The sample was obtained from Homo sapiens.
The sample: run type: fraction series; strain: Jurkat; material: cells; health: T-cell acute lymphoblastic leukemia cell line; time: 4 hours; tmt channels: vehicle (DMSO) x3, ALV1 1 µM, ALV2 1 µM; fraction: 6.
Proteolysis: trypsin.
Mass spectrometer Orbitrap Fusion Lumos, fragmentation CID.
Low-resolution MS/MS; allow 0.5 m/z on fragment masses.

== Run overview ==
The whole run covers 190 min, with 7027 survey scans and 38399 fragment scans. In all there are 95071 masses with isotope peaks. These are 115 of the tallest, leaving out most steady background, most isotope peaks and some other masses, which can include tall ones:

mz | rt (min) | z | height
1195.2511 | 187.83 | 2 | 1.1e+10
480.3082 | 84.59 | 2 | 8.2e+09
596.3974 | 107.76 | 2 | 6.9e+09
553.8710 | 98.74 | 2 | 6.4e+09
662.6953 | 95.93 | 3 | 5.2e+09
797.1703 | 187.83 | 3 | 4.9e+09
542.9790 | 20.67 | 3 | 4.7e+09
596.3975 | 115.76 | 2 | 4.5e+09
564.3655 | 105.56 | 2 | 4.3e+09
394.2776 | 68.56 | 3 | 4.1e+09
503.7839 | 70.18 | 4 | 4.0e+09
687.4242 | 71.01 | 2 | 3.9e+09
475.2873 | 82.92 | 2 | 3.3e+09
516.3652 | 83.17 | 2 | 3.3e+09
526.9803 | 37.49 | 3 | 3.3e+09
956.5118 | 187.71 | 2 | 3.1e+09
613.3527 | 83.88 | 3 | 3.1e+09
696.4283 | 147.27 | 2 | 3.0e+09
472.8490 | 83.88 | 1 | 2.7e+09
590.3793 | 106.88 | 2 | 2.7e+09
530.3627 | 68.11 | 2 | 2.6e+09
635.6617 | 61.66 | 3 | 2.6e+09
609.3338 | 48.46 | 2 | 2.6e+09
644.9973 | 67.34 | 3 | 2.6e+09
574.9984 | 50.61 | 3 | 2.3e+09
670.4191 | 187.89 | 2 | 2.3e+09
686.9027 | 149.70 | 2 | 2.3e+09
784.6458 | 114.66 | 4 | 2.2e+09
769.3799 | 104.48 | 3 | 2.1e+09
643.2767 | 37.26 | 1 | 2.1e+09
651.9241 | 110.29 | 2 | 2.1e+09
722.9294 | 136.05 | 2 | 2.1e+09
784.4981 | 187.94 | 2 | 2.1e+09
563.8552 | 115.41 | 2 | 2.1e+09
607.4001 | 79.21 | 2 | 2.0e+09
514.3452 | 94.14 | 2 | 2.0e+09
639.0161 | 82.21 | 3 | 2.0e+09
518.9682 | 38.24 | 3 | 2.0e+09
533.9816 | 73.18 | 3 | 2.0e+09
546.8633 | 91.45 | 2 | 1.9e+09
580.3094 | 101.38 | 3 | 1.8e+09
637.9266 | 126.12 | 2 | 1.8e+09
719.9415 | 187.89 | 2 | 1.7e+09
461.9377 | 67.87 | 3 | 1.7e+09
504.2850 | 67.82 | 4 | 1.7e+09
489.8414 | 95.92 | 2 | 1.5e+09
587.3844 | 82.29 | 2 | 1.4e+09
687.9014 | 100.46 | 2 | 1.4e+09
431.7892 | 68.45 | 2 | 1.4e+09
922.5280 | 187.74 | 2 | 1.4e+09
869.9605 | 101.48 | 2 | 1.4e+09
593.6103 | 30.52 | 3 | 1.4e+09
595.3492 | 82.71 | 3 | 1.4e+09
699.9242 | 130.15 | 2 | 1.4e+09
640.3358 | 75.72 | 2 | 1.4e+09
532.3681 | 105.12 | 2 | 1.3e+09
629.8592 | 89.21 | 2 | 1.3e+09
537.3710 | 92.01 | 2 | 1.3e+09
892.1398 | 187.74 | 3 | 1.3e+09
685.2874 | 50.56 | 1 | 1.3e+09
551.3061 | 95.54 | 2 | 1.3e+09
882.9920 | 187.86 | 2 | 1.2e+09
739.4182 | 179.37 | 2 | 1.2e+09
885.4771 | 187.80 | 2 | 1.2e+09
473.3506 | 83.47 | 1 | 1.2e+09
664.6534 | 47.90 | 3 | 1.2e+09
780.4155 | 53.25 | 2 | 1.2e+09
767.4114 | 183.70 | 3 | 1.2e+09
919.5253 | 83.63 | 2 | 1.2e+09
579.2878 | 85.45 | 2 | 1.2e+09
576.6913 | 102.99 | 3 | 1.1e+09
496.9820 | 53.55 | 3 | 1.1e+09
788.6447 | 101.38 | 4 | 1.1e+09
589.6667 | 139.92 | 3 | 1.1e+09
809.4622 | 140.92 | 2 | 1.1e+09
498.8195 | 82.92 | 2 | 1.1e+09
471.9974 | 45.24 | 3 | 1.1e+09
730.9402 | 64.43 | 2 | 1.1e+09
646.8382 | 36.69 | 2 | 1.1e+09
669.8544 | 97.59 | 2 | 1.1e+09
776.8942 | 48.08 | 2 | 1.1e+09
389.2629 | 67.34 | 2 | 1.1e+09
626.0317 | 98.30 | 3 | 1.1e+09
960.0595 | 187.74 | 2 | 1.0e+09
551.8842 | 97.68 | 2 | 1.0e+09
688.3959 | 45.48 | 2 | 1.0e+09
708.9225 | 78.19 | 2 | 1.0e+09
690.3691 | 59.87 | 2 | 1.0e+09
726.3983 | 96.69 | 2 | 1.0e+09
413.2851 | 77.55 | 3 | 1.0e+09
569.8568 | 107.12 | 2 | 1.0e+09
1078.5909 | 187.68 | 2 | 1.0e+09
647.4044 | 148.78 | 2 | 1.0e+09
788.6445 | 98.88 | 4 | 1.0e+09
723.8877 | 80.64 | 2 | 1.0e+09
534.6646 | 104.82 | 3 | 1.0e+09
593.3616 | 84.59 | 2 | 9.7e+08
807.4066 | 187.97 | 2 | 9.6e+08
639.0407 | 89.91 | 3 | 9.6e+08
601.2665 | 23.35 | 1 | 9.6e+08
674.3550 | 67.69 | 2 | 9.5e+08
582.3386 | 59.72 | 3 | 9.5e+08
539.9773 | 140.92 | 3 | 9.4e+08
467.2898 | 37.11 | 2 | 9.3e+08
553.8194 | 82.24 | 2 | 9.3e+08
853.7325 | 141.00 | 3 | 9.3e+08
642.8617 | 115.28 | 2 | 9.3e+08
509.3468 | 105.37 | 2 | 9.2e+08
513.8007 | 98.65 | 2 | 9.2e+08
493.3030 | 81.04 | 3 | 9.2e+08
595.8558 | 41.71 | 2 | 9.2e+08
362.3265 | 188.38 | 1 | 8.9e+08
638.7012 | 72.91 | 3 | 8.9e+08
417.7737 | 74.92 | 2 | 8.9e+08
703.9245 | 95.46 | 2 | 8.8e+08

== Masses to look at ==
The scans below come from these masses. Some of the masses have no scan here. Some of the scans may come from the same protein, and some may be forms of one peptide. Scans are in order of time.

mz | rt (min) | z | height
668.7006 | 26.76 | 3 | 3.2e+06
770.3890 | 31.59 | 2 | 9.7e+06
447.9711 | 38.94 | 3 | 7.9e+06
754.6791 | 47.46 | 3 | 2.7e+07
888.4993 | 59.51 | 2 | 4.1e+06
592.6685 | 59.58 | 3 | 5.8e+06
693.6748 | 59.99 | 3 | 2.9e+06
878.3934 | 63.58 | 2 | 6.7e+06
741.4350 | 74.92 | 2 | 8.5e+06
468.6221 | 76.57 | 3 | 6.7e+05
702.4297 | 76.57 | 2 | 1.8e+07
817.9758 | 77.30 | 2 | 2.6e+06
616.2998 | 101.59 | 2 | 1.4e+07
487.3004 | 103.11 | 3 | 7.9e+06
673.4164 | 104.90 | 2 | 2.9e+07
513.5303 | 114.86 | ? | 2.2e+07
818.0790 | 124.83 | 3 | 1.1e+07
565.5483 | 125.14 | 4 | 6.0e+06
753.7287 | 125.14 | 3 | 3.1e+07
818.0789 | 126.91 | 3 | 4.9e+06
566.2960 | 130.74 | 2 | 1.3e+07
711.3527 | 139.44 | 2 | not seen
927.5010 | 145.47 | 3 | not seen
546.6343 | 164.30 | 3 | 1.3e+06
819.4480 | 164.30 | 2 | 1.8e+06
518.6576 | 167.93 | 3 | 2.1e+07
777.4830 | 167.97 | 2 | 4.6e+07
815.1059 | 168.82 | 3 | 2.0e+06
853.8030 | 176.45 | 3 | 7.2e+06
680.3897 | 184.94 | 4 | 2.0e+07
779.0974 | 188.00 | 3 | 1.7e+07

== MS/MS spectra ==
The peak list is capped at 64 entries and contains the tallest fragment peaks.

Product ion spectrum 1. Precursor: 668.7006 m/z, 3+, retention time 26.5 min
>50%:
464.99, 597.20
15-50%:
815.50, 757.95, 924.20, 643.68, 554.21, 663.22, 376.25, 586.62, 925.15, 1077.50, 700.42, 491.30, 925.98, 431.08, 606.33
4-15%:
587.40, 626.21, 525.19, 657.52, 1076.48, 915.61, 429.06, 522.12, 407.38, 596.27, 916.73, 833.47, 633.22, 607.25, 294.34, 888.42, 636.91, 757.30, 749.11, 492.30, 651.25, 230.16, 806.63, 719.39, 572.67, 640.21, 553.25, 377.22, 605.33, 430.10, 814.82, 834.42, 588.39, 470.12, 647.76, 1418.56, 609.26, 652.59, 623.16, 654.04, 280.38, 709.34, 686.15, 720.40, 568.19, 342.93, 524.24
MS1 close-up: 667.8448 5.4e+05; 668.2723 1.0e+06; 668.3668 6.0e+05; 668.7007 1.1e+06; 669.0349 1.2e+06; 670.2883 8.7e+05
Peptide call: [+229.1629]-K[+229.1629]PEDNENLDDK[+229.1629]
Match probability: 0.99
Next best: nothing close
Annotation:
b1^2	294.34
b2^2	342.93
y1	376.25
y1 isotope	377.22
b3^2	407.38
b4^2	464.99
y2	491.30
y2 isotope	492.30
b5^2	522.12
b6^2	586.62
y8^2	596.27
y3	606.33
b7^2	643.68
y10^2	709.34
y4	719.39
b9^2	757.30
b10^2	814.82
y5	833.47
y7	1076.48

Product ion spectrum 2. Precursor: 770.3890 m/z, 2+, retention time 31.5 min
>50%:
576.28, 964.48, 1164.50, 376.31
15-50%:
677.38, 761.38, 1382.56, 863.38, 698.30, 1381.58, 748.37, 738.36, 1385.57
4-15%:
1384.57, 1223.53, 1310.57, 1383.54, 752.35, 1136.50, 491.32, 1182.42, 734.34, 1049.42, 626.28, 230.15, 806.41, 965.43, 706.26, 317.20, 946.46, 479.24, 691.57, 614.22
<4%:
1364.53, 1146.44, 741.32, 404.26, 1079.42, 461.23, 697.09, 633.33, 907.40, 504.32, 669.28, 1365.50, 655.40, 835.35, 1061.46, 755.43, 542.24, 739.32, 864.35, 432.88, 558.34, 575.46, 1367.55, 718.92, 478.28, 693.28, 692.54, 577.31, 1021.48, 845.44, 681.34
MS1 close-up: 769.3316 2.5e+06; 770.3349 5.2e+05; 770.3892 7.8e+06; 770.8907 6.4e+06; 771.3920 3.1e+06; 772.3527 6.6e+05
Peptide call: [+229.1629]-SSGDGTEWDK[+229.1629]
Match probability: 0.99
Next best: nothing close
Annotation:
b1	317.20
y1	376.31
b2	404.26
b3	461.23
y2	491.32
b4-H2O	558.34
b4	576.28
b4 isotope	577.31
b5	633.33
y3	677.38
b6	734.34
parent-H2O^2	761.38
y4	806.41
a7	835.35
b7-H2O	845.44
b7	863.38
b7 isotope	864.35
y5	907.40
y6-H2O	946.46
y6	964.48
y6 isotope	965.43
a8	1021.48
b8	1049.42
y7-H2O	1061.46
y7	1079.42
b9-H2O	1146.44
b9	1164.50
y9	1223.53

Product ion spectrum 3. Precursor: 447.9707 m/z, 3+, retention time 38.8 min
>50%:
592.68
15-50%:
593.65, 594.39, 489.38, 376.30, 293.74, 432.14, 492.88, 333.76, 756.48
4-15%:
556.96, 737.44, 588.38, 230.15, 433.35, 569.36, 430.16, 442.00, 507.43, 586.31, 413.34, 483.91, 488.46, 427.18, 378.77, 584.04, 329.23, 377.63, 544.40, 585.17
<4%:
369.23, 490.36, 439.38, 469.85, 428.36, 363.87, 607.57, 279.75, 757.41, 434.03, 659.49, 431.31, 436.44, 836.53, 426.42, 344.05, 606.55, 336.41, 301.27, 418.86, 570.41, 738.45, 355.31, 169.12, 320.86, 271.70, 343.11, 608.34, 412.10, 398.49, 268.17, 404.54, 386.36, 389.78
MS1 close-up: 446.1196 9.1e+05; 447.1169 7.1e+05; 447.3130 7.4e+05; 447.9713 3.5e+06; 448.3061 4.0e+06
Peptide call: [+229.1629]-VTRPAVLK[+229.1629]
Match probability: 0.99
Next best: nothing close
Annotation:
b3^2	293.74
b1	329.23
y1	376.30
y5^2	378.77
b2	430.16
b2 isotope	431.31
parent-H2O^3	442.00
b7^2	483.91
y2	489.38
y2 isotope	490.36
y7^2	507.43
b3-NH3	569.36
b3	586.31
y3	588.38
y4	659.49
b5-NH3	737.44
b5-NH3 isotope	738.45
y5	756.48
y5 isotope	757.41

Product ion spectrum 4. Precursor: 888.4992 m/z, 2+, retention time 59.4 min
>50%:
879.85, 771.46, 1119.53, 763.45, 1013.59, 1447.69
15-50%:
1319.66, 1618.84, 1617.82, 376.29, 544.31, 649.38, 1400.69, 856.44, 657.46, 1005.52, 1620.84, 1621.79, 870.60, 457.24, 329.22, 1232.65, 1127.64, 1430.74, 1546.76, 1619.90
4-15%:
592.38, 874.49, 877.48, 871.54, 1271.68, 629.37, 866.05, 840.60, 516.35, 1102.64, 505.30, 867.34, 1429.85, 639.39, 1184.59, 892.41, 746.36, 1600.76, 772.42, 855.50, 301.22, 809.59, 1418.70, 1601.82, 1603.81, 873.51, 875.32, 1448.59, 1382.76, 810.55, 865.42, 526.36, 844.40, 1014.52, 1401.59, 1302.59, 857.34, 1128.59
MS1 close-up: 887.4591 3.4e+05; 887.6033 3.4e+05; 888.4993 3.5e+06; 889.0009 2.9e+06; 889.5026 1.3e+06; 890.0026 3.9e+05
Peptide call: [+229.1629]-VQSLNIENGSEK[+229.1629]
Match probability: 0.99
Next best: nothing close
Annotation:
a1	301.22
b1	329.22
y1	376.29
b2	457.24
y2	505.30
a3	516.35
b3-H2O	526.36
b3	544.31
y3	592.38
a4	629.37
b4-H2O	639.39
y4	649.38
b4	657.46
y5-NH3	746.36
y5	763.45
b5	771.46
b5 isotope	772.42
y6-H2O	874.49
parent-H2O^2	879.85
y6	892.41
y7	1005.52
b7	1013.59
b7 isotope	1014.52
y8	1119.53
b8	1127.64
b8 isotope	1128.59
b9	1184.59
y9	1232.65
b10	1271.68
y10-NH3	1302.59
y10	1319.66
b11-H2O	1382.76
b11	1400.69
b11 isotope	1401.59
y11-NH3	1430.74
y11	1447.69
y11 isotope	1448.59

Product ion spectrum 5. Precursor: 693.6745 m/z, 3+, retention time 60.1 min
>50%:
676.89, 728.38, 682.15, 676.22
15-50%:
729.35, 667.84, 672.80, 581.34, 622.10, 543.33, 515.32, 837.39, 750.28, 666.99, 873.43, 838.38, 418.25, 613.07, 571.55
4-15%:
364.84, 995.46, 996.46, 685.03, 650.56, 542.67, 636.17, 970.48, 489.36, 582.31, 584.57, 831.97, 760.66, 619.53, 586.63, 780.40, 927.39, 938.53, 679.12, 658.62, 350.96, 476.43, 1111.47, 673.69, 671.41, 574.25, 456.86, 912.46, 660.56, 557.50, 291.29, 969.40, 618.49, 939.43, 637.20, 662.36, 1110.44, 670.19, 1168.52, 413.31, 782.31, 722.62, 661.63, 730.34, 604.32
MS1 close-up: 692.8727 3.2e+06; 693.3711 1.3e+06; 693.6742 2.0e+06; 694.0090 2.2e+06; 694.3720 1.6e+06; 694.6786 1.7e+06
Peptide call: [+229.1629]-VHDFPSGN[+0.9840]GTGGSFSLNR
Match probability: 0.95
Next best: nothing close
Annotation:
b3^2	291.29
b4^2	364.84
b5^2	413.31
b6^2	456.86
y4	489.36
b8^2	542.67
b9^2	571.55
b3	581.34
b3 isotope	582.31
y12^2 or y17^3	584.57
b10^2	622.10
y5	636.17
b11^2	650.56
y14^2	676.22
b12^2	679.12
b13^2	722.62
b4	728.38
y15^2	750.28
y7	780.40
y8	837.39
b6	912.46
y9	938.53
y9 isotope	939.43
b7	969.40
y10	995.46
y11	1110.44

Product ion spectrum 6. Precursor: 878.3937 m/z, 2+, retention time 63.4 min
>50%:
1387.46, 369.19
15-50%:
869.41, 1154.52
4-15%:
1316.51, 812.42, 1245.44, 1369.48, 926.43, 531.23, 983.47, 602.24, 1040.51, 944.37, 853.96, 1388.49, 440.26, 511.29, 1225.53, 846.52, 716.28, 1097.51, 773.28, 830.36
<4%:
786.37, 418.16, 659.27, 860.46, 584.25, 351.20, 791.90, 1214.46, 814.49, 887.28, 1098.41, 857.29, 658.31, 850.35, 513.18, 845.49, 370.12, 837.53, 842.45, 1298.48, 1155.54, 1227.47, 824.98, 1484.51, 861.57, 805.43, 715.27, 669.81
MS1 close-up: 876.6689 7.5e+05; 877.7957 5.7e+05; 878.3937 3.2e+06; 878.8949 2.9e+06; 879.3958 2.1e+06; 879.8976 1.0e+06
Peptide call: [+42.0106]-MDELAGGGGGGPGM[+15.9949]AAPPR
Match probability: 0.99
Next best: nothing close
Annotation:
y3-H2O	351.20
y3	369.19
y3 isotope	370.12
b3	418.16
y4	440.26
y5	511.29
b4-H2O	513.18
b4	531.23
b5-H2O	584.25
b5	602.24
y6	658.31
b6	659.27
b7	716.28
b8	773.28
y18^2	791.90
y8	812.42
b9	830.36
b10	887.28
y10	926.43
b11	944.37
y11	983.47
y12	1040.51
y13	1097.51
b13	1098.41
y14	1154.52
y14 isotope	1155.54
y15	1225.53
b14-H2O	1227.47
b14	1245.44
b15-H2O	1298.48
b15	1316.51
b16-H2O	1369.48
b16	1387.46
b16 isotope	1388.49

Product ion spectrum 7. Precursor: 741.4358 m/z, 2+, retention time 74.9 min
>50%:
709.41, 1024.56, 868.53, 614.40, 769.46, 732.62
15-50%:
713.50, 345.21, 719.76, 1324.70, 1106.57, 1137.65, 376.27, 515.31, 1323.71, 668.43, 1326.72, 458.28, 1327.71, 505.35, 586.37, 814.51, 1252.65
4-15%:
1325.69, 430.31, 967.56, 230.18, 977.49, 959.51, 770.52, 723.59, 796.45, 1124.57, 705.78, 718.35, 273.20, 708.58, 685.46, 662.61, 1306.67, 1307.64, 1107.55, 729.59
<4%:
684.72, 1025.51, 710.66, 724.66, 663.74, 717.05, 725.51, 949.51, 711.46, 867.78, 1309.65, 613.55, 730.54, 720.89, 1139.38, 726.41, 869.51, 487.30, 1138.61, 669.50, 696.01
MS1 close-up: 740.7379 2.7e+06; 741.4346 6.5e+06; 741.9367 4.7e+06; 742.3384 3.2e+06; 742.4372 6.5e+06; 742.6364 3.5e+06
Peptide call: [+229.1629]-DIGVVTYEK[+229.1629]
Match probability: 0.99
Next best: nothing close
Annotation:
b1	345.21
y1	376.27
a2	430.31
b2	458.28
y2	505.35
b3	515.31
a4	586.37
b4	614.40
y3	668.43
y3 isotope	669.50
a5	685.46
b5	713.50
parent-H2O^2	732.62
y4	769.46
y4 isotope	770.52
b6-H2O	796.45
b6	814.51
y5	868.53
y5 isotope	869.51
b7-H2O	959.51
y6	967.56
b7	977.49
y7	1024.56
y7 isotope	1025.51
b8	1106.57
b8 isotope	1107.55
y8	1137.65
y8 isotope	1138.61

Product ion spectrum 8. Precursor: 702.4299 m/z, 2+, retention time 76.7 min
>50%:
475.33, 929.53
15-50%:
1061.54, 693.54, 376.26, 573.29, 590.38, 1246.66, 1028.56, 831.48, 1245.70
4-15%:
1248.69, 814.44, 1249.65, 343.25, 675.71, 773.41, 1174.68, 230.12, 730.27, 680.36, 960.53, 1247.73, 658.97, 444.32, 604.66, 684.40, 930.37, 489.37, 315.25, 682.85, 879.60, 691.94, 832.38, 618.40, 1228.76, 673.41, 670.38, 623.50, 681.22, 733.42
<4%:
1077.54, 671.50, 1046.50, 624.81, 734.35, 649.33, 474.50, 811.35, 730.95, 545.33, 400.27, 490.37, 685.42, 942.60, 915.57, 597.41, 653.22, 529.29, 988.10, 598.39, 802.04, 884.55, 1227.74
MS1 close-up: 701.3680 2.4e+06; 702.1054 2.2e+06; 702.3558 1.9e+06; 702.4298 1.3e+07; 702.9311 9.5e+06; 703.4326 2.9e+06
Peptide call: [+229.1629]-LTEQLDVK[+229.1629]
Match probability: 0.99
Next best: nothing close
Annotation:
a1	315.25
b1	343.25
y1	376.26
b2	444.32
y2	475.33
a3	545.33
b3	573.29
y3	590.38
a4	673.41
b4-NH3	684.40
parent-H2O^2	693.54
b5	814.44
y5	831.48
y5 isotope	832.38
b6	929.53
b6 isotope	930.37
y6-H2O	942.60
y6	960.53
b7	1028.56
y7	1061.54

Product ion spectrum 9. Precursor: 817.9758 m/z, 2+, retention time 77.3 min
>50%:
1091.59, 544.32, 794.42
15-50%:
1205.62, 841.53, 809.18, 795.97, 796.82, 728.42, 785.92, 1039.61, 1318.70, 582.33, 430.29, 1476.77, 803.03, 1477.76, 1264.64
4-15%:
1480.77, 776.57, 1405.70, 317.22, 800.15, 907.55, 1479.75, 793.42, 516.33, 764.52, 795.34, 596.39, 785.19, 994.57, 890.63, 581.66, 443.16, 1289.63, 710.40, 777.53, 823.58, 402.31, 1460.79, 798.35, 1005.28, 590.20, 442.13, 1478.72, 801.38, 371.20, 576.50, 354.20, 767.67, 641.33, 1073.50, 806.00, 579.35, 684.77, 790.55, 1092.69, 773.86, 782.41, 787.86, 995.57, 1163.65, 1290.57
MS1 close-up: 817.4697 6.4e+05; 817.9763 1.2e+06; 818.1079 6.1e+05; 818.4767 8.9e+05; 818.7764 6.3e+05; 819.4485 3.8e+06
Peptide call: [+229.1629]-SLNPSLPTPQPVR
Match probability: 0.99
Next best: nothing close
Annotation:
b1	317.22
y3-NH3	354.20
y3	371.20
a2	402.31
b2	430.29
a3	516.33
b3	544.32
y5-NH3	579.35
y5	596.39
b4	641.33
b5-H2O	710.40
b5	728.42
y7	794.42
y7 isotope	795.34
parent-H2O^2	809.18
b6	841.53
y8	907.55
y9	994.57
y9 isotope	995.57
b8	1039.61
y10-H2O	1073.50
y10	1091.59
y10 isotope	1092.69
y11	1205.62
b10	1264.64
y12	1318.70
b12	1460.79

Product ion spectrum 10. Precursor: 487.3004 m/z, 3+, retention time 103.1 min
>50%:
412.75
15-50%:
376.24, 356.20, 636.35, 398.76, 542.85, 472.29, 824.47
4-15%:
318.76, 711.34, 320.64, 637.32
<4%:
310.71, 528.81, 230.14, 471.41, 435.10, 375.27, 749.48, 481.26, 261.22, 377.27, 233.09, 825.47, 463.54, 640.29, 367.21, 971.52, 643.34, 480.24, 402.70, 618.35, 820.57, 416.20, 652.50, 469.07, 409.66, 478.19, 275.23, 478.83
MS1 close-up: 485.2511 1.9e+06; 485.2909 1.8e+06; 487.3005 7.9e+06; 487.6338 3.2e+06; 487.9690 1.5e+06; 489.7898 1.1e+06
Peptide call: [+229.1629]-HIC[+57.0215]ALFLK[+229.1629]
Match probability: 0.99
Next best: nothing close
Annotation:
y3^2	318.76
b3^2	320.64
b4^2	356.20
b1	367.21
y4^2	375.27
y1	376.24
y1 isotope	377.27
b5^2	412.75
y2-H2O	471.41
y2-NH3	472.29
b2	480.24
b7^2	542.85
y3	636.35
y3 isotope	637.32
b3	640.29
b4	711.34
y4	749.48
y5	820.57
b5	824.47
b5 isotope	825.47
b6	971.52

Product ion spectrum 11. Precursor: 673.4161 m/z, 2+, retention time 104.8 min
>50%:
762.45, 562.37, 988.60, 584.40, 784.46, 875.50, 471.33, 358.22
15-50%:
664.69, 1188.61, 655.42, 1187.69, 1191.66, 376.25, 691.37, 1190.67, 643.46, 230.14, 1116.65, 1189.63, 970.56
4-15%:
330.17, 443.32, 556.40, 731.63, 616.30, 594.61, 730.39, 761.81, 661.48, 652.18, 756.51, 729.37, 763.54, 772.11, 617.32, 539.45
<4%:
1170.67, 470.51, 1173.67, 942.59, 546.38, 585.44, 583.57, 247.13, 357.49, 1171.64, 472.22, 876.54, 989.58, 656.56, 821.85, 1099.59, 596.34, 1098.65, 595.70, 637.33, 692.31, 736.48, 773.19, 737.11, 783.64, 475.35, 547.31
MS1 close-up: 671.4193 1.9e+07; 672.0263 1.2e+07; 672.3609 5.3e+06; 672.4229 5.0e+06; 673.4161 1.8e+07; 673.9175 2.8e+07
Peptide call: [+229.1629]-QLIAEWK[+229.1629]
Match probability: 0.99
Next best: nothing close
Annotation:
a1	330.17
b1	358.22
y1	376.25
a2	443.32
b2	471.33
b2 isotope	472.22
a3	556.40
y2	562.37
b3	584.40
b3 isotope	585.44
b4-H2O	637.33
b4	655.42
b4 isotope	656.56
parent-H2O^2	664.69
y3	691.37
y3 isotope	692.31
a5	756.51
y4	762.45
y4 isotope	763.54
b5	784.46
y5	875.50
y5 isotope	876.54
a6	942.59
b6	970.56
y6	988.60
y6 isotope	989.58

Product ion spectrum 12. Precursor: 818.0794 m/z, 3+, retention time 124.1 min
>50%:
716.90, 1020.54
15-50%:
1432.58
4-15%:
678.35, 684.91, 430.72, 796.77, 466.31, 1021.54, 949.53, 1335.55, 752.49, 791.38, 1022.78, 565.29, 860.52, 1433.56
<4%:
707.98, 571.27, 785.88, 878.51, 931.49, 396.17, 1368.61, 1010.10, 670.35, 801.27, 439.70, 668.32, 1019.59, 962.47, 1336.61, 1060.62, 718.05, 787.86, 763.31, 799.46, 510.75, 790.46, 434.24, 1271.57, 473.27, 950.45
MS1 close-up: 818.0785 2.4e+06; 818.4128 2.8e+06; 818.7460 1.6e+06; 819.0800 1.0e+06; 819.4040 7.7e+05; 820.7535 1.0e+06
Peptide call: [+229.1629]-GMFLISAAPPEM[+15.9949]YEVHTASR
Match probability: 0.99
Next best: nothing close
Annotation:
b5^2	396.17
b6-H2O^2	430.72
y4	434.24
b7-H2O^2	466.31
b3	565.29
y5	571.27
y6	670.35
b4	678.35
y12-H2O^2	707.98
y12^2	716.90
y13^2	752.49
b5	791.38
b6-H2O	860.52
b6	878.51
b7-H2O	931.49
b7	949.53
b7 isotope	950.45
y8	962.47
b16^2	1010.10
b8	1020.54
b8 isotope	1021.54
y11	1335.55
y11 isotope	1336.61
y12	1432.58
y12 isotope	1433.56

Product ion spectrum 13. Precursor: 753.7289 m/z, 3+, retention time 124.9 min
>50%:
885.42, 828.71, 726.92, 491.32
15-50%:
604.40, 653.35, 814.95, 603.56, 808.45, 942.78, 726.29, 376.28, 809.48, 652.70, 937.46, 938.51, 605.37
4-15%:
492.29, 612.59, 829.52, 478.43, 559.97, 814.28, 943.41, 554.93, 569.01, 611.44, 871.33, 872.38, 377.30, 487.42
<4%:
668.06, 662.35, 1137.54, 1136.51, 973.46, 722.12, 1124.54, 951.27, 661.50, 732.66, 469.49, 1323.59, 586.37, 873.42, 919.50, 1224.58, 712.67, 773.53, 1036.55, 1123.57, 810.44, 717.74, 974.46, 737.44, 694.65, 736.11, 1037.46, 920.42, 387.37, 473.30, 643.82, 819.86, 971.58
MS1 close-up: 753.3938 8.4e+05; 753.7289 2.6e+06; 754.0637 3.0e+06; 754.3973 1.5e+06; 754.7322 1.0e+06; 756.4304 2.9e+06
Peptide call: [+229.1629]-HYAGDVTYSVEGFIDK[+229.1629]
Match probability: 0.99
Next best: nothing close
Annotation:
y1	376.28
y1 isotope	377.30
b5^2	387.37
b7-H2O^2	478.43
b7^2	487.42
y2	491.32
y2 isotope	492.29
b8-H2O^2	559.97
b8^2	569.01
y3-H2O	586.37
b9-H2O^2	603.56
y3	604.40
y3 isotope	605.37
b9^2	612.59
b10-H2O^2	652.70
b11^2	726.29
b5	773.53
y5	808.45
b13^2	828.71
b14^2	885.42
y6-H2O	919.50
y6	937.46
b15^2	942.78
b7	973.46
b7 isotope	974.46
y7	1036.55
y8	1123.57
b8	1136.51

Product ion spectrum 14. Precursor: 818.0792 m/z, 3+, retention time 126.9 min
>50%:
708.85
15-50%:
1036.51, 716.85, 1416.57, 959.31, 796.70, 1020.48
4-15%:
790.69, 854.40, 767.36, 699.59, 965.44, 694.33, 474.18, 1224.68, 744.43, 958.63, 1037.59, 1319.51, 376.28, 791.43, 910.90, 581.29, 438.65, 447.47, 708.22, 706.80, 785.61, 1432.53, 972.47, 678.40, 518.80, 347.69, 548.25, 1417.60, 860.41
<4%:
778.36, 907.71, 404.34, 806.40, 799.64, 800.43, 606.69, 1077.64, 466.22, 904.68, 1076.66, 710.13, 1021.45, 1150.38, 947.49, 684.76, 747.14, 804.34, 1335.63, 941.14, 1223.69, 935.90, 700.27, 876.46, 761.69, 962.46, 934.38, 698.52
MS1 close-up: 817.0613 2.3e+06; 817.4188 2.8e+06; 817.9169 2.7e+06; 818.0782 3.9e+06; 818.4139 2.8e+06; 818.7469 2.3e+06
Peptide call: [+229.1629]-GM[+15.9949]FLISAAPPEMYEVHTASR
Match probability: 0.90
Next best: nothing close
Annotation:
b3	581.29
b4	694.33
y12^2	708.85
y13^2	744.43
b6-H2O	876.46
b7-H2O	947.49
y8	962.46
b7	965.44
b8	1036.51
b8 isotope	1037.59
y11	1319.51
y12	1416.57
y12 isotope	1417.60

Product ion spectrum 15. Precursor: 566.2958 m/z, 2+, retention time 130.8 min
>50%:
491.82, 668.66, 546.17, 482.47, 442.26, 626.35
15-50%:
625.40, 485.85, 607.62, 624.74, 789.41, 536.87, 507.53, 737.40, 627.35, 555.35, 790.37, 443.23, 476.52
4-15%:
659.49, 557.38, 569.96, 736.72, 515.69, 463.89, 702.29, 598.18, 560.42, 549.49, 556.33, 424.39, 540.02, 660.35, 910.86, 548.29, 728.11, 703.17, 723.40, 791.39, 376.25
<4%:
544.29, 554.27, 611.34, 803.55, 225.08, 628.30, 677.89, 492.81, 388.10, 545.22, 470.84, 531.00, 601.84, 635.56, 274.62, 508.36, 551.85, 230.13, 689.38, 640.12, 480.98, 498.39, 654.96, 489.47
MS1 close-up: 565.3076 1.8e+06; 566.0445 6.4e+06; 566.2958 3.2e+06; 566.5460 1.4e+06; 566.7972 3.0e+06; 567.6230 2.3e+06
Peptide call: not identified

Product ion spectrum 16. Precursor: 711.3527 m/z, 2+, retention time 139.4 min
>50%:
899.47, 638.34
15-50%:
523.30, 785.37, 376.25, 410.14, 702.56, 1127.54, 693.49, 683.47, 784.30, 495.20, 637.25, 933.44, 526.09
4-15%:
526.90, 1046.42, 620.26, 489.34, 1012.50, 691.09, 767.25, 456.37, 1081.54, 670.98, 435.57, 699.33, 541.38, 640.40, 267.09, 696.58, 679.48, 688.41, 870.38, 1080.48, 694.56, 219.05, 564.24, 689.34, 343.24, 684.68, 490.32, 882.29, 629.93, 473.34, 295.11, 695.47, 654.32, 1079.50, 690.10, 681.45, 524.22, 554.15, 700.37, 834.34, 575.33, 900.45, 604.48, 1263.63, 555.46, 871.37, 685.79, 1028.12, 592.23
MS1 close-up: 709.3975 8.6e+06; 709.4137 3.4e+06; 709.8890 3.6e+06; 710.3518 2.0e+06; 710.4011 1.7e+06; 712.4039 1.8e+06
Peptide call: YMDINFDFK[+229.1629]
Match probability: 0.99
Next best: nothing close
Annotation:
a2	267.09
b2	295.11
y1	376.25
b3	410.14
a4	495.20
y2	523.30
y2 isotope	524.22
y7^2	564.24
b5-NH3	620.26
y8^2	629.93
b5	637.25
y3	638.34
parent-H2O^2	702.56
b6-NH3	767.25
b6	784.30
y4	785.37
b7-NH3	882.29
y5	899.47
y5 isotope	900.45
y6	1012.50
b8	1046.42
y7	1127.54

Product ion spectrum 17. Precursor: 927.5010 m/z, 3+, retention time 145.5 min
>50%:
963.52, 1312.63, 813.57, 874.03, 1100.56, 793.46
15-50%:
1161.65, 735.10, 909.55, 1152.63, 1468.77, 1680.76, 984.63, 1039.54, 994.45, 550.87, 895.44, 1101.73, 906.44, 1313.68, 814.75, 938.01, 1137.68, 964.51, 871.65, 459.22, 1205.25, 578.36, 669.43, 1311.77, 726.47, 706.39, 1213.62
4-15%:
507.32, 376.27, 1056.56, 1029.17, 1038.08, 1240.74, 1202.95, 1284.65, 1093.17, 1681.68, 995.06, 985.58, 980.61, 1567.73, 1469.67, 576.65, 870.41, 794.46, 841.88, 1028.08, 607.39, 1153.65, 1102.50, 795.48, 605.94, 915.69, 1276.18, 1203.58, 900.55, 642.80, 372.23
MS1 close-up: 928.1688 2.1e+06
Peptide call: [+229.1629]-AASPLGSPELC[+57.0215]PSALHGLSQAMK[+229.1629]
Match probability: 0.99
Next best: nothing close
Annotation:
b2	372.23
y1	376.27
b3	459.22
y2	507.32
y8^2	550.87
y3	578.36
y9^2	607.39
y10^2	642.80
b5	669.43
y4	706.39
b6	726.47
y12^2	735.10
y5	793.46
y5 isotope	794.46
b7	813.57
b7 isotope	814.75
y14^2	871.65
b16-H2O^2	900.55
y6	906.44
b16^2	909.55
b17^2	938.01
y7	963.52
y7 isotope	964.51
y16^2	984.63
b18^2	994.45
y17^2	1028.08
b19-H2O^2	1029.17
b19^2	1038.08
b9	1039.54
y18^2	1056.56
b20-H2O^2	1093.17
y8	1100.56
y8 isotope	1101.73
b21^2	1137.68
b10	1152.63
b10 isotope	1153.65
y20^2	1161.65
b22^2	1202.95
y21^2	1205.25
y9	1213.62
y22^2	1240.74
y10	1284.65
b11	1312.63
b11 isotope	1313.68
y12	1468.77
y12 isotope	1469.67
b14	1567.73
b15	1680.76
b15 isotope	1681.68

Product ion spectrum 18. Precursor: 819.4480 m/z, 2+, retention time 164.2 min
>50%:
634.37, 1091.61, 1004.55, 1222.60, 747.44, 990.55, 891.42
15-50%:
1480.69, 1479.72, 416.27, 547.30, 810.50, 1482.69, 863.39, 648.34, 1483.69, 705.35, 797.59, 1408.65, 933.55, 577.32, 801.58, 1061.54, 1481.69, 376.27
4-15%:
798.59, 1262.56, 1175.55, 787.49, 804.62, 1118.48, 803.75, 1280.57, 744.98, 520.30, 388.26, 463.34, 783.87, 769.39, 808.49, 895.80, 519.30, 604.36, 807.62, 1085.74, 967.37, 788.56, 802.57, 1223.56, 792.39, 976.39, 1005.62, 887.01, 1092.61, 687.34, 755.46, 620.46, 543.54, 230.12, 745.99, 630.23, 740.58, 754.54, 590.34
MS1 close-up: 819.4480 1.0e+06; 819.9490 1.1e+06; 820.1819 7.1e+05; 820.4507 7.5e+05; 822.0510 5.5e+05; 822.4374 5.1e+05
Peptide call: [+229.1629]-WMTGWLGGGSK[+229.1629]
Match probability: 0.99
Next best: nothing close
Annotation:
y1	376.27
a1	388.26
b1	416.27
y2	463.34
a2	519.30
y3	520.30
b2	547.30
y4	577.32
a3	620.46
b3-H2O	630.23
y5	634.37
b3	648.34
b4-H2O	687.34
b4	705.35
y6	747.44
parent-H2O^2	810.50
b5	891.42
y7	933.55
y8	990.55
b6	1004.55
b6 isotope	1005.62
b7	1061.54
y9	1091.61
y9 isotope	1092.61
b8	1118.48
b9	1175.55
y10	1222.60
y10 isotope	1223.56
b10	1262.56

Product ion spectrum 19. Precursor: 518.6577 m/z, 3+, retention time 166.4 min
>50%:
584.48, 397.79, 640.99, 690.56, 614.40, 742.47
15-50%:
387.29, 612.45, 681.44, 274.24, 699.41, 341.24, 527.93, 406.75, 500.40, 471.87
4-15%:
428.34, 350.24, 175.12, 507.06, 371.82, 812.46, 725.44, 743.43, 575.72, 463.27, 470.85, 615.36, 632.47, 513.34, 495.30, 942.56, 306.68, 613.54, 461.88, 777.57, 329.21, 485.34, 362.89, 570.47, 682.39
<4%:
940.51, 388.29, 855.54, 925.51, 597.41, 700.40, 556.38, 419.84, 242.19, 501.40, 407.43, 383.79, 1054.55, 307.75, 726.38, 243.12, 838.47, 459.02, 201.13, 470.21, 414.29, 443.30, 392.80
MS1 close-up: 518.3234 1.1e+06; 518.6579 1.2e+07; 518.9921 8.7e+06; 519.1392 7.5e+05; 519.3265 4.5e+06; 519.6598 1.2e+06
Peptide call: [+229.1629]-PSVVSLQNLIVR
Match probability: 0.99
Next best: nothing close
Annotation:
y1	175.12
y2	274.24
b5^2	350.24
y6^2	371.82
y3	387.29
y3 isotope	388.29
b6-H2O^2	397.79
b6^2	406.75
b2	414.29
y7^2	428.34
b7-H2O^2	461.88
y8-NH3^2 or y8-H2O^2	463.27
b7^2	470.85
y8^2	471.87
a3	485.34
b3-H2O	495.30
y4	500.40
y4 isotope	501.40
b3	513.34
b8^2	527.93
b9^2	584.48
y5-NH3	597.41
b4	612.45
b4 isotope	613.54
y5	614.40
y5 isotope	615.36
b10^2	640.99
b5-H2O or b11-H2O^2	681.44
b11^2	690.56
b5	699.41
b5 isotope	700.40
y6-NH3	725.44
y6-NH3 isotope	726.38
y6	742.47
y6 isotope	743.43
b6	812.46
y7	855.54
y8-NH3	925.51
b7	940.51
y8	942.56
b8	1054.55

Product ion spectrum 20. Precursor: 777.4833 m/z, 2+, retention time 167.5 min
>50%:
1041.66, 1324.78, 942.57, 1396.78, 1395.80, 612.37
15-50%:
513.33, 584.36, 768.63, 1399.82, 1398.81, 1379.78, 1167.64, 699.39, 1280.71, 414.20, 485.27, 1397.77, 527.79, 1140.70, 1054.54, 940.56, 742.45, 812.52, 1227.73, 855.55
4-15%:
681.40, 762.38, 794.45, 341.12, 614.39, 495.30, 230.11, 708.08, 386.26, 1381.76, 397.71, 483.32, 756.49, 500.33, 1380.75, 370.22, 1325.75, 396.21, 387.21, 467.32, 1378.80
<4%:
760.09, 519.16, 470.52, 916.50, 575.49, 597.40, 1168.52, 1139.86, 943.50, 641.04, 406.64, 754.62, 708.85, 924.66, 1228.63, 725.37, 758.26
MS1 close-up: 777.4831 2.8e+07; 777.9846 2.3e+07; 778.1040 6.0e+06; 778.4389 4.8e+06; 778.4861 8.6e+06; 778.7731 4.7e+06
Same neutral mass as scan 19, in a different charge state. Shared peaks include that scan's b7, b8, y3, y4, y5, y6, y7 and y8.
Peptide call: [+229.1629]-PSVVSLQNLIVR
Match probability: 0.99
Next best: nothing close
Annotation:
y3-NH3	370.22
a2	386.26
y3	387.21
b2-H2O	396.21
b2	414.20
y4-NH3	483.32
a3	485.27
b3-H2O	495.30
y4	500.33
b3	513.33
a4	584.36
y5-NH3	597.40
b4	612.37
y5	614.39
b5-H2O	681.40
b5	699.39
y6-NH3	725.37
y6	742.45
parent-H2O^2	768.63
b6-H2O	794.45
b6	812.52
y7	855.55
y8-H2O	924.66
b7	940.56
y8	942.57
y8 isotope	943.50
y9	1041.66
b8	1054.54
y10	1140.70
b9	1167.64
b9 isotope	1168.52
y11	1227.73
y11 isotope	1228.63
b10	1280.71
b11	1379.78
b11 isotope	1380.75

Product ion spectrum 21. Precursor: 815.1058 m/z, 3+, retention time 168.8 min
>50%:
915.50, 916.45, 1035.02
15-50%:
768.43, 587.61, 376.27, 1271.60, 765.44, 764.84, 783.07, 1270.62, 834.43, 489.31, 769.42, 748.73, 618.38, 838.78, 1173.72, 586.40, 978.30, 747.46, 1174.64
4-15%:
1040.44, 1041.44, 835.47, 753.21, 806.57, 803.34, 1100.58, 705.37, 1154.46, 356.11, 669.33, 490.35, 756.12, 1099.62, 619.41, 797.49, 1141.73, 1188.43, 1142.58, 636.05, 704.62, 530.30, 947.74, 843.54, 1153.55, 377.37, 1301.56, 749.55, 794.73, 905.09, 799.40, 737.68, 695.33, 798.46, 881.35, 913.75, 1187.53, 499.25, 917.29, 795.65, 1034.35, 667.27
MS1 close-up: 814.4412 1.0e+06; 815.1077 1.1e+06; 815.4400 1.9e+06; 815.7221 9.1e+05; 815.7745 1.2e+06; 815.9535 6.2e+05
Peptide call: [+229.1629]-NEPVVFPEEPEISEELK[+229.1629]
Match probability: 0.99
Next best: nothing close
Annotation:
y1	376.27
y1 isotope	377.37
y2	489.31
y2 isotope	490.35
y8^2	587.61
y3	618.38
y3 isotope	619.41
b9^2	636.05
b4	669.33
y4	747.46
b11^2	748.73
y11^2	764.84
b5	768.43
b5 isotope	769.42
y5	834.43
y5 isotope	835.47
b14^2	913.75
b6	915.50
b6 isotope	916.45
b15^2	978.30
b16^2	1034.35
b8	1141.73
y8	1173.72
y8 isotope	1174.64
b9	1270.62

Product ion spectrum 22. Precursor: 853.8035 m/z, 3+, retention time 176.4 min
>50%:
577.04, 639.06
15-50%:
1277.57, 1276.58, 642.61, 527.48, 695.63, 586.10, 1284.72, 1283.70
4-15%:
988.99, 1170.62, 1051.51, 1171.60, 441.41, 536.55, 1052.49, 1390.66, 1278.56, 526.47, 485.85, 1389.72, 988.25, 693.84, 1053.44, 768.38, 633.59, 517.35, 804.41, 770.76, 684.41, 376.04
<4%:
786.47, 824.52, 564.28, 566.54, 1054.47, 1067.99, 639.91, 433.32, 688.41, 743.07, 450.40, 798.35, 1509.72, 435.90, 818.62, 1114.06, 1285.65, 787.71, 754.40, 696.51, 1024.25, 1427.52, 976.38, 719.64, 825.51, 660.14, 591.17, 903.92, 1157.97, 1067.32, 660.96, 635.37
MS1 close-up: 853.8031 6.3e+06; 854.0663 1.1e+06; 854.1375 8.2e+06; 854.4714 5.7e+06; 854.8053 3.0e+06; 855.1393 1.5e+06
Peptide call: [+229.1629]-EAPATSIATVLPQPMTSAMGK[+229.1629]
Match probability: 0.90
Next best: nothing close
Annotation:
y2	433.32
b7-H2O^2	441.41
b9^2	536.55
y3	564.28
b10-H2O^2	577.04
b10^2	586.10
y4	635.37
y10^2	639.06
b11^2	642.61
y11^2	695.63
b6-H2O	768.38
y8	1051.51
y8 isotope	1052.49
b10	1170.62
b10 isotope	1171.60
y10	1276.58
b11	1283.70
y11	1389.72

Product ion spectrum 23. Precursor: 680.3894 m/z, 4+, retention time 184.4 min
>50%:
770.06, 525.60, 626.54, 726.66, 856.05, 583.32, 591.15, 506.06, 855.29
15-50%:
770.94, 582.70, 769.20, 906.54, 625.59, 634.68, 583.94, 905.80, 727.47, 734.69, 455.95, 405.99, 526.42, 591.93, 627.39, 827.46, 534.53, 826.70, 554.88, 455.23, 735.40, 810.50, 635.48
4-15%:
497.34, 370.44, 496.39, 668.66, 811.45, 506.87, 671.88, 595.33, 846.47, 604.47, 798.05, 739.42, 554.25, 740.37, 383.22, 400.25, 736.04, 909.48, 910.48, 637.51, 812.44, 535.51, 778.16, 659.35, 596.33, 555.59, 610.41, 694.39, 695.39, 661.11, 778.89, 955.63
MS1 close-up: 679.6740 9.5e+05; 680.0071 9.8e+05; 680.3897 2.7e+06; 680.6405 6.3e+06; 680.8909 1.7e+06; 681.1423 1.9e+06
Peptide call: [+229.1629]-AVPLEAVTGLSVTSGGDQLVVLHAR
Match probability: 0.99
Next best: nothing close
Annotation:
y3	383.22
b2	400.25
y4	496.39
b3	497.34
y5	595.33
b4	610.41
y12^2	626.54
y6	694.39
y14^2	726.66
b13^2	734.69
b5	739.42
y15^2	770.06
b14^2	778.16
b6	810.50
y16^2	826.70
y17^2	855.29
y18^2	905.80
b7	909.48

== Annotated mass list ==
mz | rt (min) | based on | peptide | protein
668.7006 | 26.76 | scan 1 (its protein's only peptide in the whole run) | [+229.1629]-K[+229.1629]PEDNENLDDK[+229.1629] | ARID4B (rests on one peptide)
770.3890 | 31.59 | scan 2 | [+229.1629]-SSGDGTEWDK[+229.1629] | STRN3
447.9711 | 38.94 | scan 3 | [+229.1629]-VTRPAVLK[+229.1629] | ARHGEF2
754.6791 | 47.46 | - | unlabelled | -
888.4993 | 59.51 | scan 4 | [+229.1629]-VQSLNIENGSEK[+229.1629] | TRIP11
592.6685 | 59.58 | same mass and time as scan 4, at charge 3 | [+229.1629]-VQSLNIENGSEK[+229.1629] | TRIP11
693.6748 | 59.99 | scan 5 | [+229.1629]-VHDFPSGN[+0.9840]GTGGSFSLNR | TRIP12
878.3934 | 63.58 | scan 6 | [+42.0106]-MDELAGGGGGGPGM[+15.9949]AAPPR | STRN3
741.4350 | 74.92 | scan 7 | [+229.1629]-DIGVVTYEK[+229.1629] | HELB
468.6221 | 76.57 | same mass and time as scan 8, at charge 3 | [+229.1629]-LTEQLDVK[+229.1629] | TRIP11
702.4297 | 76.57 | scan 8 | [+229.1629]-LTEQLDVK[+229.1629] | TRIP11
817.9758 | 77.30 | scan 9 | [+229.1629]-SLNPSLPTPQPVR | WDR3
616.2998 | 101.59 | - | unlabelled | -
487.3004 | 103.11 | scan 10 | [+229.1629]-HIC[+57.0215]ALFLK[+229.1629] | HELB
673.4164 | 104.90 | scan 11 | [+229.1629]-QLIAEWK[+229.1629] | TRIP11
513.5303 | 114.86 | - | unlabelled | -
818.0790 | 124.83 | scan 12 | [+229.1629]-GMFLISAAPPEM[+15.9949]YEVHTASR | ARHGEF2
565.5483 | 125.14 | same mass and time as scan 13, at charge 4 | [+229.1629]-HYAGDVTYSVEGFIDK[+229.1629] | MYO1G
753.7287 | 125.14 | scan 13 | [+229.1629]-HYAGDVTYSVEGFIDK[+229.1629] | MYO1G
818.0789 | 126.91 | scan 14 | [+229.1629]-GM[+15.9949]FLISAAPPEMYEVHTASR | ARHGEF2
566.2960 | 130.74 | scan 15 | unlabelled | -
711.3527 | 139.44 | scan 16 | YMDINFDFK[+229.1629] | MYO1G (or a close relative)
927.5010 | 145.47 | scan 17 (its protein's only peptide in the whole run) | [+229.1629]-AASPLGSPELC[+57.0215]PSALHGLSQAMK[+229.1629] | FOCAD (rests on one peptide)
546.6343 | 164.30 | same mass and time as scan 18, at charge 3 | [+229.1629]-WMTGWLGGGSK[+229.1629] | TRIP11
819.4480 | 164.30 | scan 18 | [+229.1629]-WMTGWLGGGSK[+229.1629] | TRIP11
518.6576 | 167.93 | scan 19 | [+229.1629]-PSVVSLQNLIVR | ARHGEF2
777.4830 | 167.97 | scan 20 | [+229.1629]-PSVVSLQNLIVR | ARHGEF2
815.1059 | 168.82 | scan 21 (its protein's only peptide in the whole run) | [+229.1629]-NEPVVFPEEPEISEELK[+229.1629] | CAMKK1 (rests on one peptide)
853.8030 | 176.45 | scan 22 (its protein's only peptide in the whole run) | [+229.1629]-EAPATSIATVLPQPMTSAMGK[+229.1629] | NEDD1 (rests on one peptide)
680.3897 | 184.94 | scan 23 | [+229.1629]-AVPLEAVTGLSVTSGGDQLVVLHAR | MYO1G
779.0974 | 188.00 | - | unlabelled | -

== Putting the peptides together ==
- Scans 2 and 6: 2 peptides of Striatin-3 (STRN3, Q13033). These scans cover residues 1-19 and 322-331 of its 797 residues.
- Scans 3, 12, 14, 19 and 20: 3 peptides of Rho guanine nucleotide exchange factor 2 (ARHGEF2, Q92974). These scans cover residues 369-376, 518-529 and 537-556 of its 986 residues.
- Scans 4, 8, 11 and 18: 4 peptides of Thyroid receptor-interacting protein 11 (TRIP11, Q15643). These scans cover residues 999-1010, 1700-1706, 1736-1743 and 1831-1841 of its 1979 residues.
- Scans 7 and 10: 2 peptides of DNA helicase B (HELB, Q8NG08). These scans cover residues 125-132 and 340-348 of its 1087 residues.
- Scans 13, 16 and 23: 3 peptides of Unconventional myosin-Ig (MYO1G, B0I1T2). These scans cover residues 165-173, 519-534 and 910-934 of its 1018 residues. 1 of the peptides could also come from a close relative.